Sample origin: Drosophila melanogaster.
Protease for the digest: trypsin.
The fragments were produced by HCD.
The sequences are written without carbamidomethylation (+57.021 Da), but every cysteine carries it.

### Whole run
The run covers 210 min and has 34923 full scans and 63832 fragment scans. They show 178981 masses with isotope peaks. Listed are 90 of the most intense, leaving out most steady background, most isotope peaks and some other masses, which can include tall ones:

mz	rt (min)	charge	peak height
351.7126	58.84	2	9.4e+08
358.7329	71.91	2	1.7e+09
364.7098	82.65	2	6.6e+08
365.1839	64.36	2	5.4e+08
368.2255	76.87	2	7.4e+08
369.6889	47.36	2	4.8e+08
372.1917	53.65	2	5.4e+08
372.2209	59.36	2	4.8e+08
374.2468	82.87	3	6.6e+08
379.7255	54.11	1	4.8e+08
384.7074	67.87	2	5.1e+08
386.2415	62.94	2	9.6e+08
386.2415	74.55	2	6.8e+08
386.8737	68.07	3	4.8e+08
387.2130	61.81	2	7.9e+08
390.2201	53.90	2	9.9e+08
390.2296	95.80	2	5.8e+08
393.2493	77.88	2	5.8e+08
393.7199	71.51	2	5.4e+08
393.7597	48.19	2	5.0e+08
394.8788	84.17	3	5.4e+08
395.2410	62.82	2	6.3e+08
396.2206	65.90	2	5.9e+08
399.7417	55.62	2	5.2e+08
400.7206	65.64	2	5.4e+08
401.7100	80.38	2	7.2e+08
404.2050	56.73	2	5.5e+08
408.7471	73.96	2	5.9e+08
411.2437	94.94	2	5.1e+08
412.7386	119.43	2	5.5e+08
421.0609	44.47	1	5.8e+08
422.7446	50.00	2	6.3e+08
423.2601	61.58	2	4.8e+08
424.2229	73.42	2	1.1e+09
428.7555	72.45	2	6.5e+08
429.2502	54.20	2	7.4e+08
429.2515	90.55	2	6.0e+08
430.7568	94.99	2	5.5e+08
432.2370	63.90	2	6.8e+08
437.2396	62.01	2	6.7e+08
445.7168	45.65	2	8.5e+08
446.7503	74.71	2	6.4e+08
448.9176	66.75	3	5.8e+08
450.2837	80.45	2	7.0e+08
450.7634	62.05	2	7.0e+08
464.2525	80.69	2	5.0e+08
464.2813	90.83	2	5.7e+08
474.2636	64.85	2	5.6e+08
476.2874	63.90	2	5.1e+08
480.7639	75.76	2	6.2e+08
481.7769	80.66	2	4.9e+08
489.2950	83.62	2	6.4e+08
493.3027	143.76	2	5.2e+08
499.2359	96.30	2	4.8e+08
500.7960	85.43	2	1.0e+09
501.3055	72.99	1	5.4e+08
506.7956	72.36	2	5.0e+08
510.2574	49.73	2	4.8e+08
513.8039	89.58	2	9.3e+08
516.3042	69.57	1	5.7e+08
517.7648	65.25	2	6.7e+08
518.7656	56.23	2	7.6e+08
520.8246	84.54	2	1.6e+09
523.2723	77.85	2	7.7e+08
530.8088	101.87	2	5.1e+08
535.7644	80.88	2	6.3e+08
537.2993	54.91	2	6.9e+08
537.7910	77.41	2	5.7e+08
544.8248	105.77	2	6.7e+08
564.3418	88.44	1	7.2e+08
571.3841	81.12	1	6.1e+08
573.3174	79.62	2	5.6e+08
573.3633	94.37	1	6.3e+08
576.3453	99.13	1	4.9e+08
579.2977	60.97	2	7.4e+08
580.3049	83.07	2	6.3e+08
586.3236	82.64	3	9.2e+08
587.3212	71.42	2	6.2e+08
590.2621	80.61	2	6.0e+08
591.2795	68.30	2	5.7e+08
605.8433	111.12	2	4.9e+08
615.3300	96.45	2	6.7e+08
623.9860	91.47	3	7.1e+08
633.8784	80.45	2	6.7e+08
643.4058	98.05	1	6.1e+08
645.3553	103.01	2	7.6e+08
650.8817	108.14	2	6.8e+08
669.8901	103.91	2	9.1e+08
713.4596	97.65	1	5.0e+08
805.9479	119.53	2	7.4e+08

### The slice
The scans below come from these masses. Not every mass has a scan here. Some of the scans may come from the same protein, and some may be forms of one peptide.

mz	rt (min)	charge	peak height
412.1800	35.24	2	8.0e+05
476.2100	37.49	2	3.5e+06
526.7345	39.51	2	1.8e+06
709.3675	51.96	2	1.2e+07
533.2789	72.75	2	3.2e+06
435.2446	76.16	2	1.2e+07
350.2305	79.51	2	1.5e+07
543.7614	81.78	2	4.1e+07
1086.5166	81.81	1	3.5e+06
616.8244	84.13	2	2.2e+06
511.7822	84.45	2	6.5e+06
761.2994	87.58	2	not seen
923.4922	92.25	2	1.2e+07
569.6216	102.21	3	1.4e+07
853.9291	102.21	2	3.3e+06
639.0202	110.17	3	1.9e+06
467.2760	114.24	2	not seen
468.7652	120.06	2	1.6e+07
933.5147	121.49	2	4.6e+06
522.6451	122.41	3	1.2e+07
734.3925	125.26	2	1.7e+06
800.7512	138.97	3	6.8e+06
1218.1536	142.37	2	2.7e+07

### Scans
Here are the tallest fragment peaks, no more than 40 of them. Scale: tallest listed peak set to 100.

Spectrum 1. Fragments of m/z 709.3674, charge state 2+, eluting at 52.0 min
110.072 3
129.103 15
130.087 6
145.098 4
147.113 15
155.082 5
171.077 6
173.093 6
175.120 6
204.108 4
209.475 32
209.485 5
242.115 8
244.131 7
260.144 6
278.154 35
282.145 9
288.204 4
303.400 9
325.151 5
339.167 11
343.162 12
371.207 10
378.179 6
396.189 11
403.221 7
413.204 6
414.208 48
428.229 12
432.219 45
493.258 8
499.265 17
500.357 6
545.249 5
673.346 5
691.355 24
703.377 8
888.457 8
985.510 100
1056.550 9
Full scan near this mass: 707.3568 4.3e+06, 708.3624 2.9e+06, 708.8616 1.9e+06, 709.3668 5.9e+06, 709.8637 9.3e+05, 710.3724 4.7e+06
Assigned peaks:
- y1 +R, 175.120
- y2 +I, 288.204
- y6, 703.377
- y8 +GQ, 888.457
- y9 +P, 985.510
- y9 2+, 493.258
- y10 +A, 1056.550
- y13 2+ +TST, 673.346
- b2 +AT, 173.093
- b2-H2O, 155.082
- b3-H2O, 242.115
- b4-H2O, 343.162
- a2, 145.098
Suggested sequence: ATSTAPGQSAQEIR isolated at M+1
Assignment confidence: probable, 90%

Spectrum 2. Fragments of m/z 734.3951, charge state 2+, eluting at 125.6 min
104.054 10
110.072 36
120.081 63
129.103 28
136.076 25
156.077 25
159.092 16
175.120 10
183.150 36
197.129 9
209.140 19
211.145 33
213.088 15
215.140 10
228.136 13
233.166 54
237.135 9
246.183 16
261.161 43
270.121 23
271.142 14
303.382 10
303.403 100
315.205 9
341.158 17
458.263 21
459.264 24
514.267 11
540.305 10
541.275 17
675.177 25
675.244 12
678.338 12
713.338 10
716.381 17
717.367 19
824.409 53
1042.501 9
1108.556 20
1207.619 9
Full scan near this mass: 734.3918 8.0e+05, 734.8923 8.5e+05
Assigned peaks:
- y3 +GHQ, 341.158
- y5 +TV, 541.275
- y7 +PW, 824.409
- y10 +GNL, 1108.556
- y11 +V, 1207.619
- b2 +IF, 261.161
- b5-NH3, 514.267
- a2, 233.166
- int VGN, 271.142
- int PWTVGH, 678.338
- Imm-H, 110.072
- Imm-F, 120.081
- Imm-W, 159.092
Suggested sequence: IFVGNLPWTVGHQ
Assignment confidence: probable, 85%

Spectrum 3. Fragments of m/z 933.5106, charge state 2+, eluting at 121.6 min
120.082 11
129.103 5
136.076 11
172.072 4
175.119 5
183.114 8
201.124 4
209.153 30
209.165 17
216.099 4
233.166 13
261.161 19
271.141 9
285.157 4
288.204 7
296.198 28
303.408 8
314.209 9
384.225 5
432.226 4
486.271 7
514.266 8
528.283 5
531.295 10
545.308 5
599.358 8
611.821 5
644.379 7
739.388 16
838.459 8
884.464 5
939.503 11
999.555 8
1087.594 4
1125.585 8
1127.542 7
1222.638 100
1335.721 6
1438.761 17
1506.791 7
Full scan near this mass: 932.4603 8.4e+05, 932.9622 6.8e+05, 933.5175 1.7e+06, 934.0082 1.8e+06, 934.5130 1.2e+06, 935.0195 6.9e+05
Compared with scan 2, the neutral mass is about 398.23 Da heavier. Recurring here: that scan's b2. Shifted by that mass: scan 2's y3 to 739.388 (y6 here), y5 to 939.503 (y8 here), y7 to 1222.638 (y10 here), y10 to 1506.791 (y13 here).
Assigned peaks:
- y1 +R, 175.119
- y2 +L, 288.204
- y4 +QE, 545.308
- y6 +GH, 739.388
- y7 +V, 838.459
- y8 +T, 939.503
- y9 +W, 1125.585
- y10 +P, 1222.638
- y10 2+, 611.821
- y11 +L, 1335.721
- y13 +GN, 1506.791
- b2 +IF, 261.161
- b5 +VGN, 531.295
- b6 +L, 644.379
- y4-NH3, 528.283
- b5-NH3, 514.266
- a2, 233.166
- int GN, 172.072
- int TV-H2O, 183.114
- int TV, 201.124
- int VGN, 271.141
- int GNL, 285.157
- int VGNL, 384.225
- Imm-F, 120.082
Suggested sequence: IFVGNLPWTVGHQELR
Assignment confidence: secure, 99%

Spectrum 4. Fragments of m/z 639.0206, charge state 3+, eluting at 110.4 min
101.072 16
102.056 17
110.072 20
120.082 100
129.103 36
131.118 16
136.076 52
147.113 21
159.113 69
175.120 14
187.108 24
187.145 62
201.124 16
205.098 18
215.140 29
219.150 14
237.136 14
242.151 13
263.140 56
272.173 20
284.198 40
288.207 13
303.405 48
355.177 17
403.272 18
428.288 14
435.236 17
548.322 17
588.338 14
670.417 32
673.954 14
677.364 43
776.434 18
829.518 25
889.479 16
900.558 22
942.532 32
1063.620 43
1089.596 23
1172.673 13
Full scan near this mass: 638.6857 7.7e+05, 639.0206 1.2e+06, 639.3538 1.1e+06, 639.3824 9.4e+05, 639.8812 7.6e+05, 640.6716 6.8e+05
Assigned peaks:
- y1 +R, 175.120
- y2 +P, 272.173
- y3 +Y, 435.236
- y4 +I, 548.322
- y5 +E, 677.364
- y6 +V, 776.434
- Imm-Q, 101.072
- Imm-E, 102.056
- Imm-Y, 136.076
Suggested sequence: LKTPAADALEQVEIYPR isolated at M+1
Assignment confidence: probable, 90%

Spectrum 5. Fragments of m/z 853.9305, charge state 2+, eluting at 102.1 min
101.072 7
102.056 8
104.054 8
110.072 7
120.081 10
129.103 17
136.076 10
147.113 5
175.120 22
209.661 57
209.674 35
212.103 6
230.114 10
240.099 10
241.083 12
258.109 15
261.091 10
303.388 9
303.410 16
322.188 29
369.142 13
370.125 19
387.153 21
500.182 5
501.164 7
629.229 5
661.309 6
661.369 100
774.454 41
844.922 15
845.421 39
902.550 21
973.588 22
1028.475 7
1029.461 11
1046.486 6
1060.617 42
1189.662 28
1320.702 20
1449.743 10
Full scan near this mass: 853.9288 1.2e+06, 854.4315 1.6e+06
Assigned peaks:
- y1 +R, 175.120
- y2 +F, 322.188
- y5 +PLE, 661.369
- y6 +L, 774.454
- y7 +K, 902.550
- y8 +A, 973.588
- y9 +S, 1060.617
- y10 +E, 1189.662
- y11 +M, 1320.702
- y12 +E, 1449.743
- b2 +QE, 258.109
- b3 +E, 387.153
- b9, 1046.486
- b2-H2O, 240.099
- b2-NH3, 241.083
- b3-H2O, 369.142
- b3-NH3, 370.125
- b4-H2O, 500.182
- b4-NH3, 501.164
- b5-H2O, 629.229
- b9-H2O, 1028.475
- b9-NH3, 1029.461
- a1, 101.072
- a2, 230.114
- precursor-H2O 2+, 844.922
- precursor-NH3 2+, 845.421
- int EM, 261.091
- Imm-E, 102.056
- Imm-M, 104.054
- Imm-F, 120.081
Suggested sequence: QEEMESAKLPLEFR
Assignment confidence: secure, 99%

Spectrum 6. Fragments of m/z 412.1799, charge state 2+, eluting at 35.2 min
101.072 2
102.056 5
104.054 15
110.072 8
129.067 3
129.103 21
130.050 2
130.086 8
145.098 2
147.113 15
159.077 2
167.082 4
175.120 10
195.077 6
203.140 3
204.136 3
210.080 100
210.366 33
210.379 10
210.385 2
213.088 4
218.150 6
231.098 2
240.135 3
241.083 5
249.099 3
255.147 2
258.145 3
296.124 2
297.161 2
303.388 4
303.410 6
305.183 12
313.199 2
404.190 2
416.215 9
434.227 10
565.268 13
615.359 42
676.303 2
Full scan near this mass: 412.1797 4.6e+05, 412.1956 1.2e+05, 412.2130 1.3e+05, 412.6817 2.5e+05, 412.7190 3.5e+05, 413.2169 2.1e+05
Assigned peaks:
- y1 +K, 147.113
- y2 +A, 218.150
- y3 +S, 305.183
- y4 +E, 434.227
- y5 +M, 565.268
- y1-H2O, 129.103
- y1-NH3, 130.086
- y4-H2O, 416.215
- y6-H2O, 676.303
- b2-H2O, 241.083
- a1, 102.056
- a2, 231.098
- Imm-M, 104.054
Suggested sequence: EEMESAK
Assignment confidence: secure, 99%

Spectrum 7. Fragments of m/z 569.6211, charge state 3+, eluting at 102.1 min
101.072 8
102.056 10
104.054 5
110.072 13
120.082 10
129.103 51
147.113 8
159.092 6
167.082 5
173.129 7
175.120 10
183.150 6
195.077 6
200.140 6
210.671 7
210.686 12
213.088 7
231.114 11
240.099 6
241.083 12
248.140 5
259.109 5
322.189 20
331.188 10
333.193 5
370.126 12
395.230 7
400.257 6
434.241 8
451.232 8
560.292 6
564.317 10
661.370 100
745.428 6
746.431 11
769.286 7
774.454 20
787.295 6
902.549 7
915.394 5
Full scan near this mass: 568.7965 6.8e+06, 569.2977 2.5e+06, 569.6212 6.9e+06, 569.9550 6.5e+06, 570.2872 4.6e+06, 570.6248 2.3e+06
The same neutral mass as scan 5, at another charge and at about the same time. The peaks in common include that scan's y1, y2, y5, y6 and y7.
Assigned peaks:
- y1 +R, 175.120
- y2 +F, 322.189
- y3 +E, 451.232
- y4 +L, 564.317
- y5 +P, 661.370
- y5 2+, 331.188
- y6 +L, 774.454
- y7 +K, 902.549
- b2-H2O, 240.099
- b2-NH3, 241.083
- b3-NH3, 370.126
- b7-H2O, 787.295
- b8-H2O, 915.394
- a1, 101.072
- int AK, 200.140
- int SAKL, 400.257
- Imm-E, 102.056
- Imm-M, 104.054
- Imm-F, 120.082
Suggested sequence: QEEMESAKLPLEFR
Assignment confidence: secure, 99%

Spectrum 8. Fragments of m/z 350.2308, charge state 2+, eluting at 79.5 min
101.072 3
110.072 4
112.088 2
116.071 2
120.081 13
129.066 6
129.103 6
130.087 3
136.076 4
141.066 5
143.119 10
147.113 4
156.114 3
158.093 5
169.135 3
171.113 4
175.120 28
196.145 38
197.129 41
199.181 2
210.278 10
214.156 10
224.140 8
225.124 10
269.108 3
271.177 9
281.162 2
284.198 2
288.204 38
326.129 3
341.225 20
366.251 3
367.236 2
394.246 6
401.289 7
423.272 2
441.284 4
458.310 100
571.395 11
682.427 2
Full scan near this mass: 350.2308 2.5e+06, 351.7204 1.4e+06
Assigned peaks:
- y1 +R, 175.120
- y2 +I, 288.204
- y4 +IG, 458.310
- b2 +GI, 171.113
- y1-NH3, 158.093
- y2-NH3, 271.177
- y4-NH3, 441.284
- b3-H2O, 224.140
- b5-H2O, 394.246
- a2, 143.119
- a3, 214.156
- precursor-H2O 2+, 341.225
- int IGI, 284.198
- Imm-R-NH3, 112.088
Suggested sequence: GIAIGIR
Assignment confidence: uncertain, 60%
Other contenders: GIAGIIR, outside chance, 15%

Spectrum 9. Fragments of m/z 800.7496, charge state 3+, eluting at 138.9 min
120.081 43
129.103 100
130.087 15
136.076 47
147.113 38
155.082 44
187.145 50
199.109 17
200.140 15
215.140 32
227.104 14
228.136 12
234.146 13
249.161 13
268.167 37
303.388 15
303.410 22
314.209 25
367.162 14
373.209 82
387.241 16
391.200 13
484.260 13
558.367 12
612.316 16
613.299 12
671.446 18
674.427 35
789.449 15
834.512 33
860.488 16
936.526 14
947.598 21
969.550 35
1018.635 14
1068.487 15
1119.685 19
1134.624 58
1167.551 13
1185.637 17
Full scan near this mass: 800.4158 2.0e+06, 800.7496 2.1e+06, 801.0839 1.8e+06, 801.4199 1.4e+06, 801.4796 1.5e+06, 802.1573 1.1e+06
Assigned peaks:
- y1 +K, 147.113
- y6, 674.427
- y7 +D, 789.449
- y8 +F, 936.526
- y10 +PT, 1134.624
- b10, 1068.487
- b11 +V, 1167.551
- y1-H2O, 129.103
- y1-NH3, 130.087
- int PGPD, 367.162
- Imm-F, 120.081
Suggested sequence: MKPDVMPGPDVVPTFDPLLGFK
Assignment confidence: probable, 90%

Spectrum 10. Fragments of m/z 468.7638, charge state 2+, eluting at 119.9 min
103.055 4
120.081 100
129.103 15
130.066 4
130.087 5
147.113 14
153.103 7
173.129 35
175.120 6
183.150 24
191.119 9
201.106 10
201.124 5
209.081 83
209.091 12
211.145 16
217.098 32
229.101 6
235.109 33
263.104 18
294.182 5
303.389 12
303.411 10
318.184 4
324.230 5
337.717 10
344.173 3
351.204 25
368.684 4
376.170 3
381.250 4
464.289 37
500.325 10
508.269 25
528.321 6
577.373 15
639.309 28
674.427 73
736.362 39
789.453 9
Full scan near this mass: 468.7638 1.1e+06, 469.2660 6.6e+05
Against scan 9, this peptide measures about 1463.71 Da lighter. Recurring here: that scan's y1, y6 and y7.
Assigned peaks:
- y1 +K, 147.113
- y2 +F, 294.182
- y3 +G, 351.204
- y4 +L, 464.289
- y5 +L, 577.373
- y6 +P, 674.427
- y6 2+, 337.717
- y7 +D, 789.453
- b2 +FD, 263.104
- y1-H2O, 129.103
- y1-NH3, 130.087
- a2, 235.109
- int PL-CO, 183.150
- int PL, 211.145
- int LGF, 318.184
- int PLL, 324.230
- int PLLG, 381.250
- int PLLGF, 528.321
- Imm-F, 120.081
Suggested sequence: FDPLLGFK
Assignment confidence: secure, 99%

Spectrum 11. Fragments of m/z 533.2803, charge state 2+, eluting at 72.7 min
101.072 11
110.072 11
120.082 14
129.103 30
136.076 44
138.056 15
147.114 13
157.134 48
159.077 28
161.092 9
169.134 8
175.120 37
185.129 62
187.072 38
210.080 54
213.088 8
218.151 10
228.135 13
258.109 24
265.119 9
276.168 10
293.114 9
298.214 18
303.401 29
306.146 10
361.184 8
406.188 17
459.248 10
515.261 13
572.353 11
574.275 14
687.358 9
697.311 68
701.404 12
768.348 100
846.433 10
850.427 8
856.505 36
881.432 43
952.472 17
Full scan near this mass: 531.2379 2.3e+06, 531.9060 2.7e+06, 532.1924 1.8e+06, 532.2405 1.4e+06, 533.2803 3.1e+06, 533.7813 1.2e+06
Assigned peaks:
- y1 +R, 175.120
- y3 +AC, 406.188
- y5 +YQ, 697.311
- y6 +A, 768.348
- y7 +I, 881.432
- y8 +A, 952.472
- b2 +LA, 185.129
- b3 +I, 298.214
- a2, 157.134
- Imm-Q, 101.072
- Imm-Y, 136.076
Suggested sequence: LAIAYQACR
Assignment confidence: secure, 99%

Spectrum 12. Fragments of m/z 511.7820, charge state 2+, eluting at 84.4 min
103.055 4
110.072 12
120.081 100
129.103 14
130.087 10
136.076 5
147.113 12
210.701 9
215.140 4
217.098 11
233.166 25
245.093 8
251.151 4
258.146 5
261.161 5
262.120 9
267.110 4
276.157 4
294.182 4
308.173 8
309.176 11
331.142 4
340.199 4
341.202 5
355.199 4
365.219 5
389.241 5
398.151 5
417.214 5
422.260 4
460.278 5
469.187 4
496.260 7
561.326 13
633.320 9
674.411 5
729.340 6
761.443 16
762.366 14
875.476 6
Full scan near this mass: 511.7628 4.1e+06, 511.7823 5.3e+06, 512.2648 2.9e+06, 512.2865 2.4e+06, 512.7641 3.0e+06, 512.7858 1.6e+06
Assigned peaks:
- y1 +K, 147.113
- y2 +E, 276.157
- y3 +L, 389.241
- y4 +A, 460.278
- y5 +T, 561.326
- y6 +L, 674.411
- y7 +S, 761.443
- b2 +FN, 262.120
- y1-H2O, 129.103
- y1-NH3, 130.087
- y2-H2O, 258.146
- b2-NH3, 245.093
- b3-H2O, 331.142
- int LT, 215.140
- Imm-F, 120.081
Suggested sequence: FNSLTALEK
Assignment confidence: secure, 99%

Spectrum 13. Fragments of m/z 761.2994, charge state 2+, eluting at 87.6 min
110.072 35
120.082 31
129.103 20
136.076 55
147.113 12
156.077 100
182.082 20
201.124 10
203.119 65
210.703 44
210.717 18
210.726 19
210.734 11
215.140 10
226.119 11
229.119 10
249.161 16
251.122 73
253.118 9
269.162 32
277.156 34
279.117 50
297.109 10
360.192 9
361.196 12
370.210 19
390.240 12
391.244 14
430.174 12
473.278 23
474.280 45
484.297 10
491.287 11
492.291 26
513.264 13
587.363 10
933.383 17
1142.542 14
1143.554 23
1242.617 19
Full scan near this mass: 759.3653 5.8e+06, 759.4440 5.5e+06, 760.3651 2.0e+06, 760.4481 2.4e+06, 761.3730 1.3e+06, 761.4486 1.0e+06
Assigned peaks:
- y1 +Y, 182.082
- y2 +D, 297.109
- b3 +HEY, 430.174
- b7, 933.383
- Imm-H, 110.072
- Imm-Y, 136.076
Suggested sequence: HEYLTCEYEDY
Assignment confidence: favoured, 65%

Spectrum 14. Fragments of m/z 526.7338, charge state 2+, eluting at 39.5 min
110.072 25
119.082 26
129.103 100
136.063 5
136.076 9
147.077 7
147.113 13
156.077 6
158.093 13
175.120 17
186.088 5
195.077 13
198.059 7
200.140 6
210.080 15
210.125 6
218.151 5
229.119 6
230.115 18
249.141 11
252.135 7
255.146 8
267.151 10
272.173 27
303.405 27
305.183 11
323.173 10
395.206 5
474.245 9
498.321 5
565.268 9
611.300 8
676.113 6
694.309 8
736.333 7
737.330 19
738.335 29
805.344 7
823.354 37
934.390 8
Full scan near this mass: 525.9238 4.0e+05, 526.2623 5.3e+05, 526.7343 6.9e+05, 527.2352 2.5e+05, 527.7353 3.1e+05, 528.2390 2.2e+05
Against scan 6, the neutral mass is about 229.11 Da heavier. Recurring here: that scan's y1, y2, y3 and y5.
Assigned peaks:
- y1 +K, 147.113
- y2 +A, 218.151
- y3 +S, 305.183
- y5 +ME, 565.268
- y6 +E, 694.309
- y7 +E, 823.354
- b2 +TQ, 230.115
- y1-H2O, 129.103
- y2-H2O, 200.140
- y7-H2O, 805.344
- y8-NH3, 934.390
Suggested sequence: TQEEMESAK
Assignment confidence: secure, 99%

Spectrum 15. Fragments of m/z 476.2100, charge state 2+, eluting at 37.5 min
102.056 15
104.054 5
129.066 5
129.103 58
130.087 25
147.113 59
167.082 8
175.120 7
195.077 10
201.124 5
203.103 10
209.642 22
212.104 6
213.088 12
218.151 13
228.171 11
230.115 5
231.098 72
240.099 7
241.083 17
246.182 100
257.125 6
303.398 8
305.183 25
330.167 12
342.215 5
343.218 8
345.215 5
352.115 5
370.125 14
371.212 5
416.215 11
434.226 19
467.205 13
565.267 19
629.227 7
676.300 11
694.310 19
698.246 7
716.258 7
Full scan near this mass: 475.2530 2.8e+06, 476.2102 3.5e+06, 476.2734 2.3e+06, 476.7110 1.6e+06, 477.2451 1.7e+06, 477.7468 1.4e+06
Compared with scan 14, the neutral mass is about 101.05 Da lighter. Shared peaks include scan 14's y1, y2, y3, y5 and y6.
Assigned peaks:
- y1 +K, 147.113
- y2 +A, 218.151
- y3 +S, 305.183
- y4 +E, 434.226
- y5 +M, 565.267
- y6 +E, 694.310
- y1-H2O, 129.103
- y1-NH3, 130.087
- y2-NH3, 201.124
- y4-H2O, 416.215
- y6-H2O, 676.300
- b2-H2O, 240.099
- b2-NH3, 241.083
- b3-NH3, 370.125
- b5-H2O, 629.227
- b6-H2O, 716.258
- a2, 230.115
- precursor-H2O 2+, 467.205
- Imm-E, 102.056
- Imm-M, 104.054
Suggested sequence: QEEMESAK
Assignment confidence: secure, 99%

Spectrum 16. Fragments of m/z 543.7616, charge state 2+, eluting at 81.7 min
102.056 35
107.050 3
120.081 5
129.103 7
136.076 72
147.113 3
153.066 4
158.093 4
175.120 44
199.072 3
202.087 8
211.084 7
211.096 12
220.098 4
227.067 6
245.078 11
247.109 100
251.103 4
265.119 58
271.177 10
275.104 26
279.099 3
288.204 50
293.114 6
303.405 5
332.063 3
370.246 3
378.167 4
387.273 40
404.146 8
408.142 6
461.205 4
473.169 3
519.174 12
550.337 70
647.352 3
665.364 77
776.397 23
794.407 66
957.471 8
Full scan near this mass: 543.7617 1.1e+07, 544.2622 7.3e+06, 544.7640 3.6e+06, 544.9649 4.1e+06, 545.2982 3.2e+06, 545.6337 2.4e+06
Assigned peaks:
- y1 +R, 175.120
- y2 +L, 288.204
- y3 +V, 387.273
- y4 +Y, 550.337
- y5 +D, 665.364
- y6 +E, 794.407
- y7 +Y, 957.471
- b2 +EY, 293.114
- y1-NH3, 158.093
- y2-NH3, 271.177
- y3-NH3, 370.246
- y5-H2O, 647.352
- y6-H2O, 776.397
- b2-H2O, 275.104
- b3-H2O, 404.146
- b4-H2O, 519.174
- a1, 102.056
- a2, 265.119
- int ED-H2O, 227.067
- int ED, 245.078
- int DY-CO, 251.103
- int DY, 279.099
- int DYV, 378.167
- int YED, 408.142
- Imm-Y, 136.076
Suggested sequence: EYEDYVLR
Assignment confidence: secure, 99%

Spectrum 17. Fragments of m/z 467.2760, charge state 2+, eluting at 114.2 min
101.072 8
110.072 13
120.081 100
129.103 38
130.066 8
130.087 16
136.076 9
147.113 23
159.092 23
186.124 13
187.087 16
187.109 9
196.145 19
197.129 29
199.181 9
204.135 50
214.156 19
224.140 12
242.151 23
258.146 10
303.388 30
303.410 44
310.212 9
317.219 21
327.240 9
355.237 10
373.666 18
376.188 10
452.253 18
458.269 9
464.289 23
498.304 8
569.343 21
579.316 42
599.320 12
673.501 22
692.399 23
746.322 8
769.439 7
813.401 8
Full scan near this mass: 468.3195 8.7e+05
Assigned peaks:
- y1 +K, 147.113
- y2 +G, 204.135
- y3 +L, 317.219
- y4 +F, 464.289
- y5 +D, 579.316
- y6 +I, 692.399
- b2 +QL, 242.151
- b3 +I, 355.237
- y1-H2O, 129.103
- y1-NH3, 130.087
- y2-H2O, 186.124
- y2-NH3, 187.109
- b2-H2O, 224.140
- b4-H2O, 452.253
- b5-H2O, 599.320
- a1, 101.072
- a2, 214.156
- a3, 327.240
- precursor-H2O 2+, 458.269
- int IDF, 376.188
- Imm-F, 120.081
Suggested sequence: QLIDFLGK
Assignment confidence: secure, 99%

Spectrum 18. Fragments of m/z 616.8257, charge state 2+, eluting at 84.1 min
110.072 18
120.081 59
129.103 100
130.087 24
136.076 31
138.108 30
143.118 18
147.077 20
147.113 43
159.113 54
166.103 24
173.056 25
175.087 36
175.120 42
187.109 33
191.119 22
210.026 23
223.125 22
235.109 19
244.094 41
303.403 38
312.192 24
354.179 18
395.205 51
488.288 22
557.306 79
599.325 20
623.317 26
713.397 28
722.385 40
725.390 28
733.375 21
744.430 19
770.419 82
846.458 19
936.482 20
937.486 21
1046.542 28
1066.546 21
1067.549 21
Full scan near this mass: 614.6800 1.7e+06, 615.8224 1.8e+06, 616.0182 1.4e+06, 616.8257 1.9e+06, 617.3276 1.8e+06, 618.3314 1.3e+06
Assigned peaks:
- y1 +K, 147.113
- y7, 733.375
- y8 +L, 846.458
- y10 +AE, 1046.542
- b2 +SV, 187.109
- y1-H2O, 129.103
- y1-NH3, 130.087
- a2, 159.113
Suggested sequence: SVAELADSAEIK
Assignment confidence: probable, 90%

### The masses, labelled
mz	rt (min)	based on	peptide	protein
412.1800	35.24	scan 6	EEMESAK	ND-B18
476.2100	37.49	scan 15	QEEMESAK	ND-B18
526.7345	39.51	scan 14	TQEEMESAK	ND-B18
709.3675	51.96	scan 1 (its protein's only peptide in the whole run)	ATSTAPGQSAQEIR isolated at M+1	isoleucine--tRNA ligase (C4XVL0) (rests on one peptide)
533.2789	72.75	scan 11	LAIAYQACR	ND-B18
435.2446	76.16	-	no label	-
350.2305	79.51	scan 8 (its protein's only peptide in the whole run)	GIAIGIR (uncertain)	Pre-mRNA-splicing factor 38 (Q8MR43), if the peptide is right (rests on one peptide)
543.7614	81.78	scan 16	EYEDYVLR	ND-B18
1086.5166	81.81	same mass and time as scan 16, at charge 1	EYEDYVLR	ND-B18
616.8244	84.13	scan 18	SVAELADSAEIK	Leukotriene A(4) hydrolase (Q9VJ39)
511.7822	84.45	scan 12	FNSLTALEK	GM17572p (C4IXV9)
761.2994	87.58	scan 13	HEYLTCEYEDY (uncertain)	ND-B18, if the peptide is right
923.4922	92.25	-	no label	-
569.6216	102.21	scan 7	QEEMESAKLPLEFR	ND-B18
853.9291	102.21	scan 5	QEEMESAKLPLEFR	ND-B18
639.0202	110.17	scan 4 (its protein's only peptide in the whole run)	LKTPAADALEQVEIYPR isolated at M+1	isoleucine--tRNA ligase (C4XVL0) (rests on one peptide)
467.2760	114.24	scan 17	QLIDFLGK	Leukotriene A(4) hydrolase (Q9VJ39)
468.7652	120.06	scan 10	FDPLLGFK	ND-B18
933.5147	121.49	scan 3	IFVGNLPWTVGHQELR	GM17572p (C4IXV9)
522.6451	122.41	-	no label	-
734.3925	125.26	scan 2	IFVGNLPWTVGHQ	GM17572p (C4IXV9)
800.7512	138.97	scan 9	MKPDVMPGPDVVPTFDPLLGFK	ND-B18
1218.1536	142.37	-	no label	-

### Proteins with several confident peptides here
- Scans 1 and 4: 2 peptides of isoleucine--tRNA ligase (CG5414-RA, C4XVL0). These scans cover residues 137-150 and 455-471 of its 946 residues.
- Scans 2, 3 and 12: 3 peptides of GM17572p (CG33714-RA, C4IXV9). These scans cover residues 47-62 and 93-101 of its 120 residues.
- Scans 5, 6, 7, 9, 10, 11, 14, 15 and 16: 8 peptides of NADH dehydrogenase [ubiquinone] 1 beta subcomplex subunit 7 (ND-B18, Q9VXZ0). These scans cover residues 9-30, 40-54, 60-68 and 89-96 of its 117 residues. Scan 13 may belong here too.
- Scans 17 and 18: 2 peptides of Leukotriene A(4) hydrolase (pepCG10602, Q9VJ39). These scans cover residues 551-562 and 569-576 of its 684 residues.